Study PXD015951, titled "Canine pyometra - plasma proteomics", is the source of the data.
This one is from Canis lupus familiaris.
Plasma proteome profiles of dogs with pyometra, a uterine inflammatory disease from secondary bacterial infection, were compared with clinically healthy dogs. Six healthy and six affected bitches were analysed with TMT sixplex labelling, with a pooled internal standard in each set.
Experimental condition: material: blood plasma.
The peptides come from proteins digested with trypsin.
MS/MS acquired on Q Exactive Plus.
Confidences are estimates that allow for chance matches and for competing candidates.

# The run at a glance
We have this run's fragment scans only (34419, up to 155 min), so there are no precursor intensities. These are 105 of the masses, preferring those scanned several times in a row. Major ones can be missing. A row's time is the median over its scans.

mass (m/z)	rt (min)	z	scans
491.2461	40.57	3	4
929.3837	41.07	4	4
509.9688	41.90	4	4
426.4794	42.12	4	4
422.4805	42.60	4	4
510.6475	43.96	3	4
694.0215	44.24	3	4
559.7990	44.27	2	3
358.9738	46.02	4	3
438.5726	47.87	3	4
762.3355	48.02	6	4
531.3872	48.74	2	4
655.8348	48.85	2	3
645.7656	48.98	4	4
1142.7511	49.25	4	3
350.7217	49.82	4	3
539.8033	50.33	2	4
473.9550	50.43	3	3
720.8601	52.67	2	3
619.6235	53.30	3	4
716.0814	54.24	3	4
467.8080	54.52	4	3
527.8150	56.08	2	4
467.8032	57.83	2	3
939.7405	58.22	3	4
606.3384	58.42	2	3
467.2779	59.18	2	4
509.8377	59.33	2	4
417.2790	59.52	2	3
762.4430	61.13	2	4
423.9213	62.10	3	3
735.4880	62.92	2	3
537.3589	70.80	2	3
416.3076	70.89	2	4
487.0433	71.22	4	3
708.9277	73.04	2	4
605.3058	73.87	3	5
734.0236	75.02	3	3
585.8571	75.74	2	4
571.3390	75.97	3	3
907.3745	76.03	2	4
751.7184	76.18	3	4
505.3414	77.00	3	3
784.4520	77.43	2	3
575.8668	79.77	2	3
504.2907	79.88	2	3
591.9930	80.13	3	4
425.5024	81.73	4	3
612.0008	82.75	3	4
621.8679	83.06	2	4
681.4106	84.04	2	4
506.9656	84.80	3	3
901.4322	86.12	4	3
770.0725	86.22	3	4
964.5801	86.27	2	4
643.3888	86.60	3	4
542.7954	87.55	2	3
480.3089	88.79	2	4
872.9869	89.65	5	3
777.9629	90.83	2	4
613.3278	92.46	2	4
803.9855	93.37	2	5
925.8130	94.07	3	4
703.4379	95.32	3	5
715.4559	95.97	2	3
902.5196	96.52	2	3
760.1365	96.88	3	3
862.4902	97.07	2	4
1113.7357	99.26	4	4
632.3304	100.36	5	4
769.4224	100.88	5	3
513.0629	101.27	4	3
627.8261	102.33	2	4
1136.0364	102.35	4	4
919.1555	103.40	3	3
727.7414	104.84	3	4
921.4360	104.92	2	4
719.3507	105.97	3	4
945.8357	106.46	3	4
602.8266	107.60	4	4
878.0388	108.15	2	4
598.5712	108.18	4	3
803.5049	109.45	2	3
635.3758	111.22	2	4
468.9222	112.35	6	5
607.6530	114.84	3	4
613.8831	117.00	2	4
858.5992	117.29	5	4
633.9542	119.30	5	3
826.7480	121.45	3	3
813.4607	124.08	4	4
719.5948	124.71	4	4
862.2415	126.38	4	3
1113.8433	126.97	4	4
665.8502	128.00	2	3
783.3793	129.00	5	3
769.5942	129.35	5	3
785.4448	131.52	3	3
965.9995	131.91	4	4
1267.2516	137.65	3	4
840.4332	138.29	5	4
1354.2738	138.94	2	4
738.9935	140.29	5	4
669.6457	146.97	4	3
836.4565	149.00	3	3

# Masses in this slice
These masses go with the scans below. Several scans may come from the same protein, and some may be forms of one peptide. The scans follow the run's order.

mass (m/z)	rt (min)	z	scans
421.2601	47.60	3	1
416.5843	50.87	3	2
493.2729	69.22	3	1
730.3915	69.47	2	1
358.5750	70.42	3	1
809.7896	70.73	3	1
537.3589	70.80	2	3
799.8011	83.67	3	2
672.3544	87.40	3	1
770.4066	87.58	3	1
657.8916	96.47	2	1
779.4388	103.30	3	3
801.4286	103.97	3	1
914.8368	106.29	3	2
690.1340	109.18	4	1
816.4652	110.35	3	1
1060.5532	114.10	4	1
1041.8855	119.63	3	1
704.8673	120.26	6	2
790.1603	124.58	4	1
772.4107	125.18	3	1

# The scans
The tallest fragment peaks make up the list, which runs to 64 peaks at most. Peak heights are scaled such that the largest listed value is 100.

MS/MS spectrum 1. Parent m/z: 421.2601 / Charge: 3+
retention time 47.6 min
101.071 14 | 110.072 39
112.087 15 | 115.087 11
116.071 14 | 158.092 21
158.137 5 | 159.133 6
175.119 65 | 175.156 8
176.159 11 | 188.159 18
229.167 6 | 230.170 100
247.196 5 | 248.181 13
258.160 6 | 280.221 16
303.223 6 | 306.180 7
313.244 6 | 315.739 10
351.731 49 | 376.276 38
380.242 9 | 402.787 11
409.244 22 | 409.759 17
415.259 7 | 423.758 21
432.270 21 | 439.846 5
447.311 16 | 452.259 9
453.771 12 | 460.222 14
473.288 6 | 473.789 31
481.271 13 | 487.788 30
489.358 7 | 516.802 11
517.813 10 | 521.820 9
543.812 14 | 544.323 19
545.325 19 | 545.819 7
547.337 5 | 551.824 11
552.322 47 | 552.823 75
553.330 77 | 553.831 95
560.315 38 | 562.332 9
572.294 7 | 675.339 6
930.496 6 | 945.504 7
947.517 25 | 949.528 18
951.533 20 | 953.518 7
Annotation: [(175.119, "y1+ +R"), (560.315, "y5+"), (675.339, "y6+ +D"), (351.731, "b2++ +[TMT6plex]-K[TMT6plex]D"), (380.242, "b3++ +G"), (423.758, "b4++ +S"), (487.788, "b5++ +Q"), (158.092, "y1-NH3+"), (415.259, "p-H2O+++"), (101.071, "imm. Q"), (112.087, "imm. R-NH3"), (230.170, "cleaved tag")]
Candidate: [TMT6plex]-K[TMT6plex]DGSQLR
Chance of being right: 99%

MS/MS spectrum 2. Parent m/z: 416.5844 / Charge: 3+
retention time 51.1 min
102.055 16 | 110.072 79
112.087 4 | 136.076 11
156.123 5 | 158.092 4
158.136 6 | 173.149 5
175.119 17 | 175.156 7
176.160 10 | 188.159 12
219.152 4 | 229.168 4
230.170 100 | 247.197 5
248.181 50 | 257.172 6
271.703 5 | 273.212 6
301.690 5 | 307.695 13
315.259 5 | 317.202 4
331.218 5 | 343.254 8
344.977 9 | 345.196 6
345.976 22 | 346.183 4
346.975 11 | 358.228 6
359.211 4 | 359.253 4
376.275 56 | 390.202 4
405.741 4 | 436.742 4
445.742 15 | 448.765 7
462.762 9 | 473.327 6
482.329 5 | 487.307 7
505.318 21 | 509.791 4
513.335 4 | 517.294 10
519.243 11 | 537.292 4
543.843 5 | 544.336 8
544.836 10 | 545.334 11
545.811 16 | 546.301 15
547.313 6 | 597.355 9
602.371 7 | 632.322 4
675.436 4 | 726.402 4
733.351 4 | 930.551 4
Annotation: [(376.275, "y1+ +K[TMT6plex]"), (445.742, "y6++"), (487.307, "b2+ +K[TMT6plex]E"), (436.742, "b6++"), (359.253, "y1-NH3+"), (102.055, "imm. E"), (230.170, "cleaved tag")]
Candidate: K[TMT6plex]EGEQAK[TMT6plex]
Chance of being right: 50%

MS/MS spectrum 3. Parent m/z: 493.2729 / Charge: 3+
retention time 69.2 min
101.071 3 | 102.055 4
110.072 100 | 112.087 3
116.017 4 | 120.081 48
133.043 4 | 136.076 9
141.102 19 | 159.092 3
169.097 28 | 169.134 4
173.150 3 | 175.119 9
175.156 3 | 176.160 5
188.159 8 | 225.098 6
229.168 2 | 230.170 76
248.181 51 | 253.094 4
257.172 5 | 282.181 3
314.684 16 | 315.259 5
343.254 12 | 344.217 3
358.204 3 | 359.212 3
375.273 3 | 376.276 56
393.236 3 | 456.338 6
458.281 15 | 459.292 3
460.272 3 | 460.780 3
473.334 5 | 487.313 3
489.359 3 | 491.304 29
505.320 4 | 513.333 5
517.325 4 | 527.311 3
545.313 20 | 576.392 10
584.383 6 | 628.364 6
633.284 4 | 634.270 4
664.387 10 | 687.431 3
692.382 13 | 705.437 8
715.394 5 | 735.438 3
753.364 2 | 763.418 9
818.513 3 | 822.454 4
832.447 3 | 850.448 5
Annotation: [(376.276, "y1+ +K[TMT6plex]"), (491.304, "y2+ +D"), (628.364, "y3+ +H"), (314.684, "y3++"), (715.394, "y4+ +S"), (358.204, "y4++"), (343.254, "b1+ +[TMT6plex]-L"), (458.281, "b2+ +D"), (545.313, "b3+ +S"), (692.382, "b4+ +F"), (763.418, "b5+ +A"), (850.448, "b6+ +S"), (832.447, "b6-H2O+"), (315.259, "a1+"), (664.387, "a4+"), (822.454, "a6+"), (225.098, "int(SH)"), (253.094, "int(HD)"), (110.072, "imm. H"), (120.081, "imm. F"), (230.170, "cleaved tag")]
Candidate: [TMT6plex]-LDSFASHDK[TMT6plex]
Chance of being right: 99%

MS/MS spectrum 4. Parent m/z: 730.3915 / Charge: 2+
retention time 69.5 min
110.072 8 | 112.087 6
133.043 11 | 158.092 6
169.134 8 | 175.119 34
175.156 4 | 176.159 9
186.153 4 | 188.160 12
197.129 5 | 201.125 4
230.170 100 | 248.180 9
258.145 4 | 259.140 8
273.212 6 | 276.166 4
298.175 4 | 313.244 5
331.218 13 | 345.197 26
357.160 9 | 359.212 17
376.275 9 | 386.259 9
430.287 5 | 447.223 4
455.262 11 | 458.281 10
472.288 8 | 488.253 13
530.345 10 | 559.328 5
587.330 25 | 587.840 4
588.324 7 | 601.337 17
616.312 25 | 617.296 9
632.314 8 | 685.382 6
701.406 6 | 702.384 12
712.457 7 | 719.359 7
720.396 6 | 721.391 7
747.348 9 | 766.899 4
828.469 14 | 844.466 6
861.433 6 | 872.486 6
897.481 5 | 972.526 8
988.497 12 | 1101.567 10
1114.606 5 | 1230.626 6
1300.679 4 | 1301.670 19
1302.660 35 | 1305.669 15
Annotation: [(175.119, "y1+ +R"), (276.166, "y2+ +T"), (472.288, "y4+ +PV"), (632.314, "y5+ +C[Carbamidomethyl]"), (844.466, "y7+ +LV"), (972.526, "y8+ +Q"), (1101.567, "y9+ +E"), (359.212, "b1+ +[TMT6plex]-E"), (488.253, "b2+ +E"), (616.312, "b3+ +Q"), (828.469, "b5+ +LV"), (988.497, "b6+ +C[Carbamidomethyl]"), (158.092, "y1-NH3+"), (259.140, "y2-NH3+"), (455.262, "y4-NH3+"), (331.218, "a1+"), (588.324, "a3+"), (721.391, "p-H2O++"), (298.175, "int(PVT)"), (357.160, "int(VC[Carbamidomethyl]P)"), (112.087, "imm. R-NH3"), (133.043, "imm. C(cam)"), (230.170, "cleaved tag")]
Candidate: [TMT6plex]-EEQLVC[Carbamidomethyl]PVTR
Chance of being right: 99%

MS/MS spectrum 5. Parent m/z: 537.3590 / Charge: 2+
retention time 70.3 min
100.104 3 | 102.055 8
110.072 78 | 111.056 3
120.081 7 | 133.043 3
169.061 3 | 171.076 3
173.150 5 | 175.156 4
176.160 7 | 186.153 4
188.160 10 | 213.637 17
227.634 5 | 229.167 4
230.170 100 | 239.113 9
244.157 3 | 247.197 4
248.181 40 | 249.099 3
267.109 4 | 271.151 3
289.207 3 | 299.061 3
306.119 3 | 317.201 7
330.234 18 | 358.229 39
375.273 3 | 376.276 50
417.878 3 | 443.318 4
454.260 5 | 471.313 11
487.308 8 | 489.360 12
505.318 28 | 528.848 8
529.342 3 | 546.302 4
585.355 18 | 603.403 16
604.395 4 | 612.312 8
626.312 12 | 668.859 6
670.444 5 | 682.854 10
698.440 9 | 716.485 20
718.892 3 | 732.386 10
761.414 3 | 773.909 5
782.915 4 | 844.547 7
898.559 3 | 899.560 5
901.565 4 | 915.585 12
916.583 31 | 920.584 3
Annotation: [(376.276, "y1+ +K[TMT6plex]"), (489.360, "y2+ +L"), (603.403, "y4+ +GG"), (716.485, "y5+ +L"), (358.229, "b2+ +[TMT6plex]-AG"), (471.313, "b3+ +L"), (585.355, "b5+ +GG"), (698.440, "b6+ +L"), (330.234, "a2+"), (443.318, "a3+"), (670.444, "a6+"), (528.848, "p-NH3++"), (230.170, "cleaved tag")]
Candidate: [TMT6plex]-AGLGGLK[TMT6plex]
Chance of being right: 70%

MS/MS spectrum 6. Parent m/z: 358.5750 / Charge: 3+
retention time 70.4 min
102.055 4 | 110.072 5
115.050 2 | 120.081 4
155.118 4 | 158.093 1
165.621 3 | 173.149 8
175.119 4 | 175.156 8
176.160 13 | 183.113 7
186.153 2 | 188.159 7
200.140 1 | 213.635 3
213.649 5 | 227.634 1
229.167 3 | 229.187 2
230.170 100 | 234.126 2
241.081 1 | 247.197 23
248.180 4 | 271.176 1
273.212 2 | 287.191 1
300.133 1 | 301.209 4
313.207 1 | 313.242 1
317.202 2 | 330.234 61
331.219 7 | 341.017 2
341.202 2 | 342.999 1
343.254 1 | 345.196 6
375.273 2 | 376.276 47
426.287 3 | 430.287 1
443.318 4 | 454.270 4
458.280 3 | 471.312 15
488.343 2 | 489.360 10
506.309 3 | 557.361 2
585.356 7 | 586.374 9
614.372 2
Annotation: [(376.276, "y1+ +K[TMT6plex]"), (489.360, "y2+ +L"), (301.209, "b1+ +[TMT6plex]-A"), (471.312, "b3+ +GL"), (585.356, "b5+ +GG"), (586.374, "y4-NH3+"), (273.212, "a1+"), (330.234, "a2+"), (443.318, "a3+"), (557.361, "a5+"), (230.170, "cleaved tag")]
Candidate: [TMT6plex]-AGLGGLK[TMT6plex]
Chance of being right: 85%

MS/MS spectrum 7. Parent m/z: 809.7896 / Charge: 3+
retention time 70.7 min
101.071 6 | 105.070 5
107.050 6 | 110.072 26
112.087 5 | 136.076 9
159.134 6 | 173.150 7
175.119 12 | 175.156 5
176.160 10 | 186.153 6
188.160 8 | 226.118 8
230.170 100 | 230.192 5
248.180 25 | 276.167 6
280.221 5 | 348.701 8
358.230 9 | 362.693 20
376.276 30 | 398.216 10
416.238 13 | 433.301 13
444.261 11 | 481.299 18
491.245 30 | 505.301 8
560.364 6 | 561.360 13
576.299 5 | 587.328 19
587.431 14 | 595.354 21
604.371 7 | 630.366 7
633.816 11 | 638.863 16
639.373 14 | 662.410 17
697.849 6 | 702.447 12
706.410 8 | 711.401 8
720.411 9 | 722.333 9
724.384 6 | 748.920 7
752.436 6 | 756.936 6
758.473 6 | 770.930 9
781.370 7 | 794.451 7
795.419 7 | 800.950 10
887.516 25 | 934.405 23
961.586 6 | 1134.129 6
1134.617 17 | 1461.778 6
Annotation: [(376.276, "y1+ +K[TMT6plex]"), (433.301, "y2+ +G"), (561.360, "y3+ +Q"), (662.410, "y4+ +T"), (887.516, "y6+ +PQ"), (444.261, "y6++"), (587.431, "b1+ +[TMT6plex]-K[TMT6plex]"), (961.586, "b4+ +PYN"), (481.299, "b4++"), (595.354, "b6++ +VE"), (638.863, "b7++ +S"), (720.411, "b8++ +Y"), (770.930, "b9++ +T"), (1134.617, "y8-NH3+"), (630.366, "b7-NH3++"), (711.401, "b8-H2O++"), (101.071, "imm. Q"), (136.076, "imm. Y"), (230.170, "cleaved tag")]
Candidate: [TMT6plex]-K[TMT6plex]PYNVESYTPQTQGK[TMT6plex]
Chance of being right: 99%

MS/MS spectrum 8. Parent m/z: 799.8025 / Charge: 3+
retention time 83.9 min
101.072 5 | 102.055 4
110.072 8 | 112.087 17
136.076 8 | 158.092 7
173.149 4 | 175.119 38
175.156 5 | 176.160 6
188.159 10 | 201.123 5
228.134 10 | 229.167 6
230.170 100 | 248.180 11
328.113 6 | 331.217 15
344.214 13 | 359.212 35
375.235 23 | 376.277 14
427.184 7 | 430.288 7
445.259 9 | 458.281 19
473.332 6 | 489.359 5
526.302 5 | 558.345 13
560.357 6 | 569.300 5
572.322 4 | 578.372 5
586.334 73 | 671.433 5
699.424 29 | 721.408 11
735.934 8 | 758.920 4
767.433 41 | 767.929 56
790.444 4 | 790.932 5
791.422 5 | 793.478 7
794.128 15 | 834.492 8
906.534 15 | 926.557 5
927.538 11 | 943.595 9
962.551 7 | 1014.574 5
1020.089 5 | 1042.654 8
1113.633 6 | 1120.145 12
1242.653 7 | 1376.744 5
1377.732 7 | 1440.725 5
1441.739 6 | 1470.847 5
Annotation: no assignments
Candidate: unknown

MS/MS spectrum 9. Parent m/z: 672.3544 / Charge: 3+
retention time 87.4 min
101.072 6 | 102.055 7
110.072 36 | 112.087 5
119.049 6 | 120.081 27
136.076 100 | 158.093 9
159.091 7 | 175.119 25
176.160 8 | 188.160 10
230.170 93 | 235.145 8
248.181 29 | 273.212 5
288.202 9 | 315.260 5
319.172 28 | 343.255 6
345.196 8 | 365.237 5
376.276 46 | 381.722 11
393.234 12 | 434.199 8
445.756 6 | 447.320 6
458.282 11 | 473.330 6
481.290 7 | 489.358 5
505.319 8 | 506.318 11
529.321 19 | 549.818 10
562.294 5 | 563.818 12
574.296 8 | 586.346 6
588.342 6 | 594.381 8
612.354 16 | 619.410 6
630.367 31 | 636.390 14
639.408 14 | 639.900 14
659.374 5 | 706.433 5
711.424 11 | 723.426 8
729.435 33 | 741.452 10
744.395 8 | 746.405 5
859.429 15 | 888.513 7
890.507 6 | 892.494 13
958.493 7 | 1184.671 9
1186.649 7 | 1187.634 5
Annotation: [(376.276, "y1+ +K[TMT6plex]"), (505.319, "y2+ +E"), (659.374, "b4+"), (746.405, "b5+ +S"), (273.212, "a1+"), (102.055, "imm. E"), (120.081, "imm. F"), (159.091, "imm. W"), (230.170, "cleaved tag")]
Candidate: [TMT6plex]-ATWASTSNPSFMEK[TMT6plex]
Chance of being right: 65%
Alternative assignments: [TMT6plex]-DLSALMHELSNDGARR with an M+1 precursor, probability 5%
Different peptides fit this precursor.

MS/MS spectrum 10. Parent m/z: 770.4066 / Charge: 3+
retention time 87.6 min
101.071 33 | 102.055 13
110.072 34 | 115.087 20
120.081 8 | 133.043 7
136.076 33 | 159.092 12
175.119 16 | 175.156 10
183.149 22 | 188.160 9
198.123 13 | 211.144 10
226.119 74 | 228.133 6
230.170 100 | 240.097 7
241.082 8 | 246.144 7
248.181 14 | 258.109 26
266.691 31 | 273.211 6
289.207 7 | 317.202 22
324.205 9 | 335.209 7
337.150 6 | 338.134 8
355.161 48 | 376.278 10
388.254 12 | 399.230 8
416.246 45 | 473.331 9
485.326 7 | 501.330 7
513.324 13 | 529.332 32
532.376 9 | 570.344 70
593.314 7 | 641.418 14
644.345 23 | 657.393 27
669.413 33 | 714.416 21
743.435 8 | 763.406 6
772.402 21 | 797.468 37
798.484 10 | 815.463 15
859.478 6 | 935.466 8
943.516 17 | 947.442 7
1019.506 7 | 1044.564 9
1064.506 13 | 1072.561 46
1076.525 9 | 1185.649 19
Annotation: no assignments
Candidate: unassigned

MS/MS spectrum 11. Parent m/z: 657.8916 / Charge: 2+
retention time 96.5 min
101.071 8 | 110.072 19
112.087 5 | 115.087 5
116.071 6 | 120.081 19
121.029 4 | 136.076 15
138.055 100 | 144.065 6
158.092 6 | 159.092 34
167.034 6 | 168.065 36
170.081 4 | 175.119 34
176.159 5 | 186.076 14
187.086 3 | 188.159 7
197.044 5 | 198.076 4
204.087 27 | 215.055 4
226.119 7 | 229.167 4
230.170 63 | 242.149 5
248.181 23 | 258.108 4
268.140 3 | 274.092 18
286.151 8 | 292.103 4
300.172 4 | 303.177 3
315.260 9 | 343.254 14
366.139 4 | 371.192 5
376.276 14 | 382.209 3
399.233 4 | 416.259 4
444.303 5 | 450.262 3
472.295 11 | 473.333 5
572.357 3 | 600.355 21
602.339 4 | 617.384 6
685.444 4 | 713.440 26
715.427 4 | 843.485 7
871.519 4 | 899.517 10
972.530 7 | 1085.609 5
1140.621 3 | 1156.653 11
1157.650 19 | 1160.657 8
Annotation: [(175.119, "y1+ +R"), (303.177, "y2+ +Q"), (416.259, "y3+ +L"), (602.339, "y4+ +W"), (715.427, "y5+ +L"), (843.485, "y6+ +Q"), (972.530, "y7+ +E"), (343.254, "b1+ +[TMT6plex]-L"), (472.295, "b2+ +E"), (600.355, "b3+ +Q"), (713.440, "b4+ +L"), (899.517, "b5+ +W"), (158.092, "y1-NH3+"), (286.151, "y2-NH3+"), (399.233, "y3-NH3+"), (315.260, "a1+"), (444.303, "a2+"), (572.357, "a3+"), (685.444, "a4+"), (871.519, "a5+"), (371.192, "int(EQL)"), (101.071, "imm. Q"), (112.087, "imm. R-NH3"), (159.092, "imm. W"), (230.170, "cleaved tag")]
Candidate: [TMT6plex]-LEQLWLQR
Chance of being right: 99%

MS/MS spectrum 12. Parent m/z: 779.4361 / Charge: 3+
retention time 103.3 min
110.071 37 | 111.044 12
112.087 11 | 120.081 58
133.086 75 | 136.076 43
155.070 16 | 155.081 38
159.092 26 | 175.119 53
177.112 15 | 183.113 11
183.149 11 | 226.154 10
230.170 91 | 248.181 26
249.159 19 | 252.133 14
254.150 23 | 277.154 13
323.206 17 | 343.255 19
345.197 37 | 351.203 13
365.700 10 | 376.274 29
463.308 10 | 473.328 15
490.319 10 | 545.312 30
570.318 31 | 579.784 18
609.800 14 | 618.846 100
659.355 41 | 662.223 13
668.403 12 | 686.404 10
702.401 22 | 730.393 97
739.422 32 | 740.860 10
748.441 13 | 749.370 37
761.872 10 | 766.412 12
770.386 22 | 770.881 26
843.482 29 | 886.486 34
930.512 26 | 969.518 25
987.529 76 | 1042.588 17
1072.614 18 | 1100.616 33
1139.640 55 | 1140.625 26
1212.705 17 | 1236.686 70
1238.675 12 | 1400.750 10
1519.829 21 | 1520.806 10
Annotation: [(175.119, "y1+ +R"), (739.422, "y7+"), (886.486, "y8+ +F"), (1042.588, "y10+ +GV"), (1139.640, "y11+ +P"), (570.318, "y11++"), (1236.686, "y12+ +P"), (618.846, "y12++"), (343.255, "b1+ +[TMT6plex]-L"), (545.312, "b3+ +SD"), (659.355, "b4+ +N"), (730.393, "b5+ +A"), (843.482, "b6+ +L"), (930.512, "b7+ +S"), (987.529, "b8+ +G"), (1100.616, "b9+ +L"), (969.518, "b8-H2O+"), (702.401, "a5+"), (1072.614, "a9+"), (155.081, "int(PG)"), (252.133, "int(PPG)"), (254.150, "int(PGV)"), (351.203, "int(PPGV)"), (110.071, "imm. H"), (112.087, "imm. R-NH3"), (120.081, "imm. F"), (230.170, "cleaved tag")]
Candidate: [TMT6plex]-LSDNALSGLPPGVFGGLHSLR
Chance of being right: 99%

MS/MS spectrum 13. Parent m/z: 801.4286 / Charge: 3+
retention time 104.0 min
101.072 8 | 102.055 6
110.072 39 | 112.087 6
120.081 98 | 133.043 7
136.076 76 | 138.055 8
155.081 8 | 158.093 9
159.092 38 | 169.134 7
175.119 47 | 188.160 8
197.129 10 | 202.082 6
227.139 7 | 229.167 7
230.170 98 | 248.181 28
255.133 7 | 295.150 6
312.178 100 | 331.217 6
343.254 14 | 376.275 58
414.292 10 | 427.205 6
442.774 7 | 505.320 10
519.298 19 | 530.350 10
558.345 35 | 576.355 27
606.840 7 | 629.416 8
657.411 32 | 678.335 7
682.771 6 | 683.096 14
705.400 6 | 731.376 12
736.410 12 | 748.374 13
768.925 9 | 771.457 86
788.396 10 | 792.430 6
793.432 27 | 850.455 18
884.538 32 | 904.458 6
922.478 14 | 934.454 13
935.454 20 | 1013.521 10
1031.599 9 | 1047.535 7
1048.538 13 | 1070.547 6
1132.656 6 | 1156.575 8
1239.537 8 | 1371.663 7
Annotation: [(175.119, "y1+ +R"), (312.178, "y2+ +H"), (427.205, "y3+ +D"), (736.410, "y6+ +PVL"), (793.432, "y7+ +G"), (922.478, "y8+ +E"), (1156.575, "y10+ +SF"), (1371.663, "y12+ +TN"), (343.254, "b1+ +[TMT6plex]-L"), (414.292, "b2+ +A"), (558.345, "b4+ +SG"), (657.411, "b5+ +V"), (771.457, "b6+ +N"), (884.538, "b7+ +L"), (1031.599, "b8+ +F"), (1132.656, "b9+ +T"), (158.093, "y1-NH3+"), (295.150, "y2-NH3+"), (904.458, "y8-H2O+"), (530.350, "a4+"), (629.416, "a5+"), (155.081, "int(GP)"), (169.134, "int(PV-CO)"), (197.129, "int(PV)"), (202.082, "int(NS)"), (102.055, "imm. E"), (110.072, "imm. H"), (112.087, "imm. R-NH3"), (120.081, "imm. F"), (230.170, "cleaved tag")]
Candidate: [TMT6plex]-LASGVNLFTNSFEGPVLDHR
Chance of being right: 99%

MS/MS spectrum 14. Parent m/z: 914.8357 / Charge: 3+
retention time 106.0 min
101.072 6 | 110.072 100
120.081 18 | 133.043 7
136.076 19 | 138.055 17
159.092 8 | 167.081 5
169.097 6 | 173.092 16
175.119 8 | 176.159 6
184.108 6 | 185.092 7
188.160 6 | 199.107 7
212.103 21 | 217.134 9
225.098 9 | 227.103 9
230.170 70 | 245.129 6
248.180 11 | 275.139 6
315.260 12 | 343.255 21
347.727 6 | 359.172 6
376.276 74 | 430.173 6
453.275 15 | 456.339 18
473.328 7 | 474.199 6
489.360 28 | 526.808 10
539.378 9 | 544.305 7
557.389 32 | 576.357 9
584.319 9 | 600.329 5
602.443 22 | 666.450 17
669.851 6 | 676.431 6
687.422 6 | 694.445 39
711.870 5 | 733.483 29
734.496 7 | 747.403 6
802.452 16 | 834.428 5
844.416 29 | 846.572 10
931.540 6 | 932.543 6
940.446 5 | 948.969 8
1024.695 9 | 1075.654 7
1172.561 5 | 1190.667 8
Annotation: [(376.276, "y1+ +K[TMT6plex]"), (489.360, "y2+ +I"), (602.443, "y3+ +L"), (733.483, "y4+ +M"), (846.572, "y5+ +I"), (1190.667, "y8+ +DND"), (343.255, "b1+ +[TMT6plex]-I"), (456.339, "b2+ +I"), (557.389, "b3+ +T"), (694.445, "b4+ +H"), (347.727, "b4++"), (453.275, "b6++ +PN"), (526.808, "b7++ +F"), (584.319, "b8++ +N[Deamidated]"), (669.851, "b10++ +GN"), (834.428, "b13++ +TLD"), (948.969, "b15++ +ND"), (539.378, "b3-H2O+"), (676.431, "b4-H2O+"), (711.870, "b11-NH3++"), (315.260, "a1+"), (666.450, "a4+"), (184.108, "int(PN-CO)"), (212.103, "int(PN)"), (359.172, "int(PNF)"), (474.199, "int(PNFN[Deamidated])"), (110.072, "imm. H"), (120.081, "imm. F"), (230.170, "cleaved tag")]
Candidate: [TMT6plex]-IITHPNFN[Deamidated]GNTLDNDIMLIK[TMT6plex]
Chance of being right: 95%

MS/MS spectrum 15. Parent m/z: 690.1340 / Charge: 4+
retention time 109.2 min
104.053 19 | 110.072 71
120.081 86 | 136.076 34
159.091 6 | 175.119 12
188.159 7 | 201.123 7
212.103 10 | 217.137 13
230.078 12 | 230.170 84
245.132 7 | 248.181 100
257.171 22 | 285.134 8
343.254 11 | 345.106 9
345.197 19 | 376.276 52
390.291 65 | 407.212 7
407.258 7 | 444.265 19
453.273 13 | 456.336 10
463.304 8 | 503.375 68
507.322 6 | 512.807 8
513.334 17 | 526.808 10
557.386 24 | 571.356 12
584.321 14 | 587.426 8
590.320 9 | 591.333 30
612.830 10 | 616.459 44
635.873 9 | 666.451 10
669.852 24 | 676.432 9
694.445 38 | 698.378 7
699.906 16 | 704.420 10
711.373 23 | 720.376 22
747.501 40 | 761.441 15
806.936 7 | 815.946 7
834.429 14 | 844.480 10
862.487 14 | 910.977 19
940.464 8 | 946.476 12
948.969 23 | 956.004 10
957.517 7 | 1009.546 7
Relative to scan 14, this peptide measures about 15.02 Da heavier. Recurring here: scan 14's b1+, b2+, b3+, b4+, b6++, b7++ and y1+.
Annotation: [(376.276, "y1+ +K[TMT6plex]"), (343.254, "b1+ +[TMT6plex]-I"), (456.336, "b2+ +I"), (557.386, "b3+ +T"), (694.445, "b4+ +H"), (453.273, "b6++ +PN"), (526.808, "b7++ +F"), (676.432, "b4-H2O+"), (444.265, "b6-H2O++"), (711.373, "b11-NH3++"), (666.451, "a4+"), (345.106, "int(DND)"), (104.053, "imm. M"), (110.072, "imm. H"), (120.081, "imm. F"), (230.170, "cleaved tag")]
Candidate: [TMT6plex]-IITHPNFNGNTLDNDIM[Oxidation]LIK[TMT6plex]
Chance of being right: 65%

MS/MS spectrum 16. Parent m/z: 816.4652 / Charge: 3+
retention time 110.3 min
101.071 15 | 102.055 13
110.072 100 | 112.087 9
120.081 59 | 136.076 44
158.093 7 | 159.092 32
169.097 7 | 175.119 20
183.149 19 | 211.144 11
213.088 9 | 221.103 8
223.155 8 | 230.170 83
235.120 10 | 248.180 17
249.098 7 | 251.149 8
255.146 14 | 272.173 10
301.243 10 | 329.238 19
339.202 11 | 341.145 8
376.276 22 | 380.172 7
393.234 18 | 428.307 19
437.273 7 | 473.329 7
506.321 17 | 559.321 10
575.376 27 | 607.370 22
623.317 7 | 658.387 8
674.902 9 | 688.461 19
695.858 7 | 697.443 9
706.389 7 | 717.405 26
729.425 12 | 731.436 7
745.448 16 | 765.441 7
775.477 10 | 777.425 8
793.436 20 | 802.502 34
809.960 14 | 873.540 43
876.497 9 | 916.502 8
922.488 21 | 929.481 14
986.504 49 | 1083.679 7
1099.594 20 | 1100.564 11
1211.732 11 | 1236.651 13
Annotation: [(175.119, "y1+ +R"), (272.173, "y2+ +P"), (717.405, "y7+"), (929.481, "y9+ +PD"), (986.504, "y10+ +G"), (1099.594, "y11+ +L"), (1236.651, "y12+ +H"), (329.238, "b1+ +[TMT6plex]-V"), (428.307, "b2+ +V"), (575.376, "b3+ +F"), (688.461, "b4+ +L"), (802.502, "b5+ +N"), (873.540, "b6+ +A"), (1083.679, "b8+ +PL"), (1211.732, "b9+ +Q"), (674.902, "b10++ +H"), (731.436, "b11++ +L"), (158.093, "y1-NH3+"), (255.146, "y2-NH3+"), (301.243, "a1+"), (169.097, "int(AP)"), (183.149, "int(PL-CO)"), (211.144, "int(PL)"), (213.088, "int(PD)"), (223.155, "int(HL-CO)"), (251.149, "int(HL)"), (339.202, "int(PLQ)"), (341.145, "int(GPDA)"), (101.071, "imm. Q"), (110.072, "imm. H"), (112.087, "imm. R-NH3"), (120.081, "imm. F"), (230.170, "cleaved tag")]
Candidate: [TMT6plex]-VVFLNAPLQHLGPDAFGGLPR
Chance of being right: 99%

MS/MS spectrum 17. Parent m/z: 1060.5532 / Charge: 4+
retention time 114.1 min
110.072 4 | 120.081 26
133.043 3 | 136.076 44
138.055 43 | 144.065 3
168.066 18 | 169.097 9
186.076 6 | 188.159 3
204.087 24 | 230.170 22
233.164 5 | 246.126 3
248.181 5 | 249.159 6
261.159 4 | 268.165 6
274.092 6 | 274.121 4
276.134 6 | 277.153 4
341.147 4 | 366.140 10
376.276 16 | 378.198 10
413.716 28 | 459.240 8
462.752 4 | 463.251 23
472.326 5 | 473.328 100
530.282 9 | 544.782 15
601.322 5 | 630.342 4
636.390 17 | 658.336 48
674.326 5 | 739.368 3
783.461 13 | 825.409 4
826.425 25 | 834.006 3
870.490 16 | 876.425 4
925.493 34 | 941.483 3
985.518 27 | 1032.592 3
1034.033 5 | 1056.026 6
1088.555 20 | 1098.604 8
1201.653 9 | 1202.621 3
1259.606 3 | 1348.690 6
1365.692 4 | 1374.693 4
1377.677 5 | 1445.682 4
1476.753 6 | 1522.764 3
Annotation: no assignments
Candidate: no confident match

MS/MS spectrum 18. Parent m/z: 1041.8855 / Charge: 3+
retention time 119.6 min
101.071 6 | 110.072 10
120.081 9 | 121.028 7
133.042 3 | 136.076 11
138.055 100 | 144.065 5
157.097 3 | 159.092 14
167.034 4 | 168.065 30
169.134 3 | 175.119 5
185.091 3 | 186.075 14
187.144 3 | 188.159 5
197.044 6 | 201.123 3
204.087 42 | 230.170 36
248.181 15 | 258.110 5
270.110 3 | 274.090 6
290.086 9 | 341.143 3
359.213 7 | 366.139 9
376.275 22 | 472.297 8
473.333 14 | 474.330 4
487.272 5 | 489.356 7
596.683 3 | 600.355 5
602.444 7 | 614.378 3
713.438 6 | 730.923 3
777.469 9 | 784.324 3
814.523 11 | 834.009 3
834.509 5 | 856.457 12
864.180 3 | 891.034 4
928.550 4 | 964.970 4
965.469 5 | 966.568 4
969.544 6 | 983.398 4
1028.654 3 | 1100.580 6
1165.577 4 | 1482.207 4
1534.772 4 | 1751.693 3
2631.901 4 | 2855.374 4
Annotation: [(376.275, "y1+ +K[TMT6plex]"), (489.356, "y2+ +I"), (602.444, "y3+ +I"), (814.523, "y5+ +PD"), (359.213, "b1+ +[TMT6plex]-E"), (472.297, "b2+ +L"), (856.457, "b6+"), (969.544, "b7+ +L"), (1100.580, "b8+ +M"), (101.071, "imm. Q"), (136.076, "imm. Y"), (159.092, "imm. W"), (230.170, "cleaved tag")]
Candidate: [TMT6plex]-ELPTADLMQEW[Oxidation]GDAVQYNPDIIK[TMT6plex] with an M+3 precursor
Chance of being right: 55%
Alternative assignments: [TMT6plex]-ELPTADLM[Oxidation]QEWGDAVQYNPDIIK[TMT6plex] with an M+3 precursor, probability 30%
Same sequence; the site is what is uncertain.

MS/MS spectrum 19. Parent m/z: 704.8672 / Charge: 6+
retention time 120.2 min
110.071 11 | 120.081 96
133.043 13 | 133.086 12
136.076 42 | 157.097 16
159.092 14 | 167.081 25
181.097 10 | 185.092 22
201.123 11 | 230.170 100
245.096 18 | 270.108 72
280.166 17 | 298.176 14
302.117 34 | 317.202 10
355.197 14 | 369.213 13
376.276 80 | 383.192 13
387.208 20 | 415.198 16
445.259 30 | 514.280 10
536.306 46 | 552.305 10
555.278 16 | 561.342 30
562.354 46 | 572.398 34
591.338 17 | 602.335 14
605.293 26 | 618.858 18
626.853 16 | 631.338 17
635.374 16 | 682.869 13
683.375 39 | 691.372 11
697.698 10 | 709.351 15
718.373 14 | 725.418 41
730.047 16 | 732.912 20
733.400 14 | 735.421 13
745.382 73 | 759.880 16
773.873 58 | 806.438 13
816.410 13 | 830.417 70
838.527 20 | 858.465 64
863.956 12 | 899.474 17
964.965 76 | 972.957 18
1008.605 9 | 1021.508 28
Annotation: no assignments
Candidate: unknown

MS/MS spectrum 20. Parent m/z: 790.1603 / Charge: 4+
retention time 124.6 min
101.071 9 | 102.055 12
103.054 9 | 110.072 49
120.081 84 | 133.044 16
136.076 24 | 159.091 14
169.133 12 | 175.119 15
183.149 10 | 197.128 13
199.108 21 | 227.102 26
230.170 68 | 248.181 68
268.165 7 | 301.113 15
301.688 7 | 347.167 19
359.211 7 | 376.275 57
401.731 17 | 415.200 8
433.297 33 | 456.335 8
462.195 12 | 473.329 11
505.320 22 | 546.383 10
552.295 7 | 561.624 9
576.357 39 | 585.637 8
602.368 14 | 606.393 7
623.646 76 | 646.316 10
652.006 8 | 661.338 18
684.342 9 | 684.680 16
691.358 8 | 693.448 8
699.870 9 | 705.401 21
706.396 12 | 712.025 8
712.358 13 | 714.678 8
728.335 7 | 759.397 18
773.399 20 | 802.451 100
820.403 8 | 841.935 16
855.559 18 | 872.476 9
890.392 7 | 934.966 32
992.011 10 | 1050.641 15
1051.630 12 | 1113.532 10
Annotation: no assignments
Candidate: not identified

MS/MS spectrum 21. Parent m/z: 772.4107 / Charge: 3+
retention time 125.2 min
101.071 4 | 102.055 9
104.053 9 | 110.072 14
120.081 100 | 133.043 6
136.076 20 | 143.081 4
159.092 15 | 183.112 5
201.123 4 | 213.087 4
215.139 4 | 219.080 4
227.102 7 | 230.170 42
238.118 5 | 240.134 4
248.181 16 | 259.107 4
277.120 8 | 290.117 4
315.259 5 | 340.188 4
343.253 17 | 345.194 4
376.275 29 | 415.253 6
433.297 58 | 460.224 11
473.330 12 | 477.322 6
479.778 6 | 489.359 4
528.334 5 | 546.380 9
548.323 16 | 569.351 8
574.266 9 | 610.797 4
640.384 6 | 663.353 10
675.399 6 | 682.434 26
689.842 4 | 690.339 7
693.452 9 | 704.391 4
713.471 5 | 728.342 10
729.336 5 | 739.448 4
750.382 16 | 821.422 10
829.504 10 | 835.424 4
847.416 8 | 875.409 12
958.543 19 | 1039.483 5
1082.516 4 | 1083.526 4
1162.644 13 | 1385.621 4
Annotation: [(376.275, "y1+ +K[TMT6plex]"), (433.297, "y2+ +G"), (548.323, "y3+ +N[Deamidated]"), (663.353, "y4+ +D"), (750.382, "y5+ +S"), (821.422, "y6+ +A"), (1039.483, "y8+ +SM"), (343.253, "b1+ +[TMT6plex]-I"), (569.351, "b3+ +PE"), (682.434, "b4+ +I"), (829.504, "b5+ +F"), (958.543, "b6+ +E"), (1162.644, "b8+ +FG"), (315.259, "a1+"), (183.112, "int(IS-H2O)"), (201.123, "int(IS)"), (219.080, "int(SM)"), (227.102, "int(PE)"), (259.107, "int(FE-H2O)"), (277.120, "int(FE)"), (290.117, "int(SMA)"), (340.188, "int(PEI)"), (102.055, "imm. E"), (104.053, "imm. M"), (120.081, "imm. F"), (230.170, "cleaved tag")]
Candidate: [TMT6plex]-IPEIFEFGISMASDN[Deamidated]GK[TMT6plex] with an M+1 precursor
Chance of being right: 90%

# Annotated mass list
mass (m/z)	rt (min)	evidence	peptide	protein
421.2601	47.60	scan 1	[TMT6plex]-K[TMT6plex]DGSQLR	Complement C3 (A0A8C0P4C6)
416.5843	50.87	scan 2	K[TMT6plex]EGEQAK[TMT6plex] (only a guess)	LRRC8C, if the peptide is right
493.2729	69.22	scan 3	[TMT6plex]-LDSFASHDK[TMT6plex]	Complement C3 (A0A8C0P4C6)
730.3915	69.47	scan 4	[TMT6plex]-EEQLVC[Carbamidomethyl]PVTR	CPN2
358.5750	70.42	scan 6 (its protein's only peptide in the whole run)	[TMT6plex]-AGLGGLK[TMT6plex]	SNTB1 (rests on one peptide)
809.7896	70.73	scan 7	[TMT6plex]-K[TMT6plex]PYNVESYTPQTQGK[TMT6plex]	C8B
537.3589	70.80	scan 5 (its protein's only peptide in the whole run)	[TMT6plex]-AGLGGLK[TMT6plex] (uncertain)	SNTB1, if the peptide is right (rests on one peptide)
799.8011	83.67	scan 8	unknown	-
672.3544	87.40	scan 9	[TMT6plex]-ATWASTSNPSFMEK[TMT6plex] (uncertain)	Complement C3 (A0A8C0P4C6), if the peptide is right
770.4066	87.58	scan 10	unknown	-
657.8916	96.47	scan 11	[TMT6plex]-LEQLWLQR	CPN2
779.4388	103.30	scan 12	[TMT6plex]-LSDNALSGLPPGVFGGLHSLR	CPN2
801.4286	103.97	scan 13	[TMT6plex]-LASGVNLFTNSFEGPVLDHR	C8B
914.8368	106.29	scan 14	[TMT6plex]-IITHPNFN[Deamidated]GNTLDNDIMLIK[TMT6plex]	Trypsin (P00761) of Sus scrofa, a contaminant
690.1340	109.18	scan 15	[TMT6plex]-IITHPNFNGNTLDNDIM[Oxidation]LIK[TMT6plex] (uncertain)	Trypsin (P00761) of Sus scrofa, a contaminant, if the peptide is right
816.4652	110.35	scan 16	[TMT6plex]-VVFLNAPLQHLGPDAFGGLPR	CPN2
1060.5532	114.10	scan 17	unknown	-
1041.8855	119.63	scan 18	[TMT6plex]-ELPTADLMQEW[Oxidation]GDAVQYNPDIIK[TMT6plex] with an M+3 precursor (site uncertain)	C8B
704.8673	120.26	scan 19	unknown	-
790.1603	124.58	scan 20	unknown	-
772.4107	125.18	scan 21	[TMT6plex]-IPEIFEFGISMASDN[Deamidated]GK[TMT6plex] with an M+1 precursor	C8B

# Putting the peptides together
- Scans 1 and 3: 2 peptides of Complement C3 (LOC484960, A0A8C0P4C6). These scans cover residues 1209-1217 and 1522-1528 of its 1662 residues. Scan 9 may belong here too.
- Scans 4, 11, 12 and 16: 4 peptides of Carboxypeptidase N subunit 2 (CPN2, A0A8I3S7V8). These scans cover residues 78-98, 200-220, 243-250 and 440-449 of its 547 residues.
- Scans 7, 13, 18 and 21: 4 peptides of Complement component C8 beta chain (C8B, A0A8C0LYP7). These scans cover residues 175-194, 212-226, 260-276 and 442-464 of its 590 residues.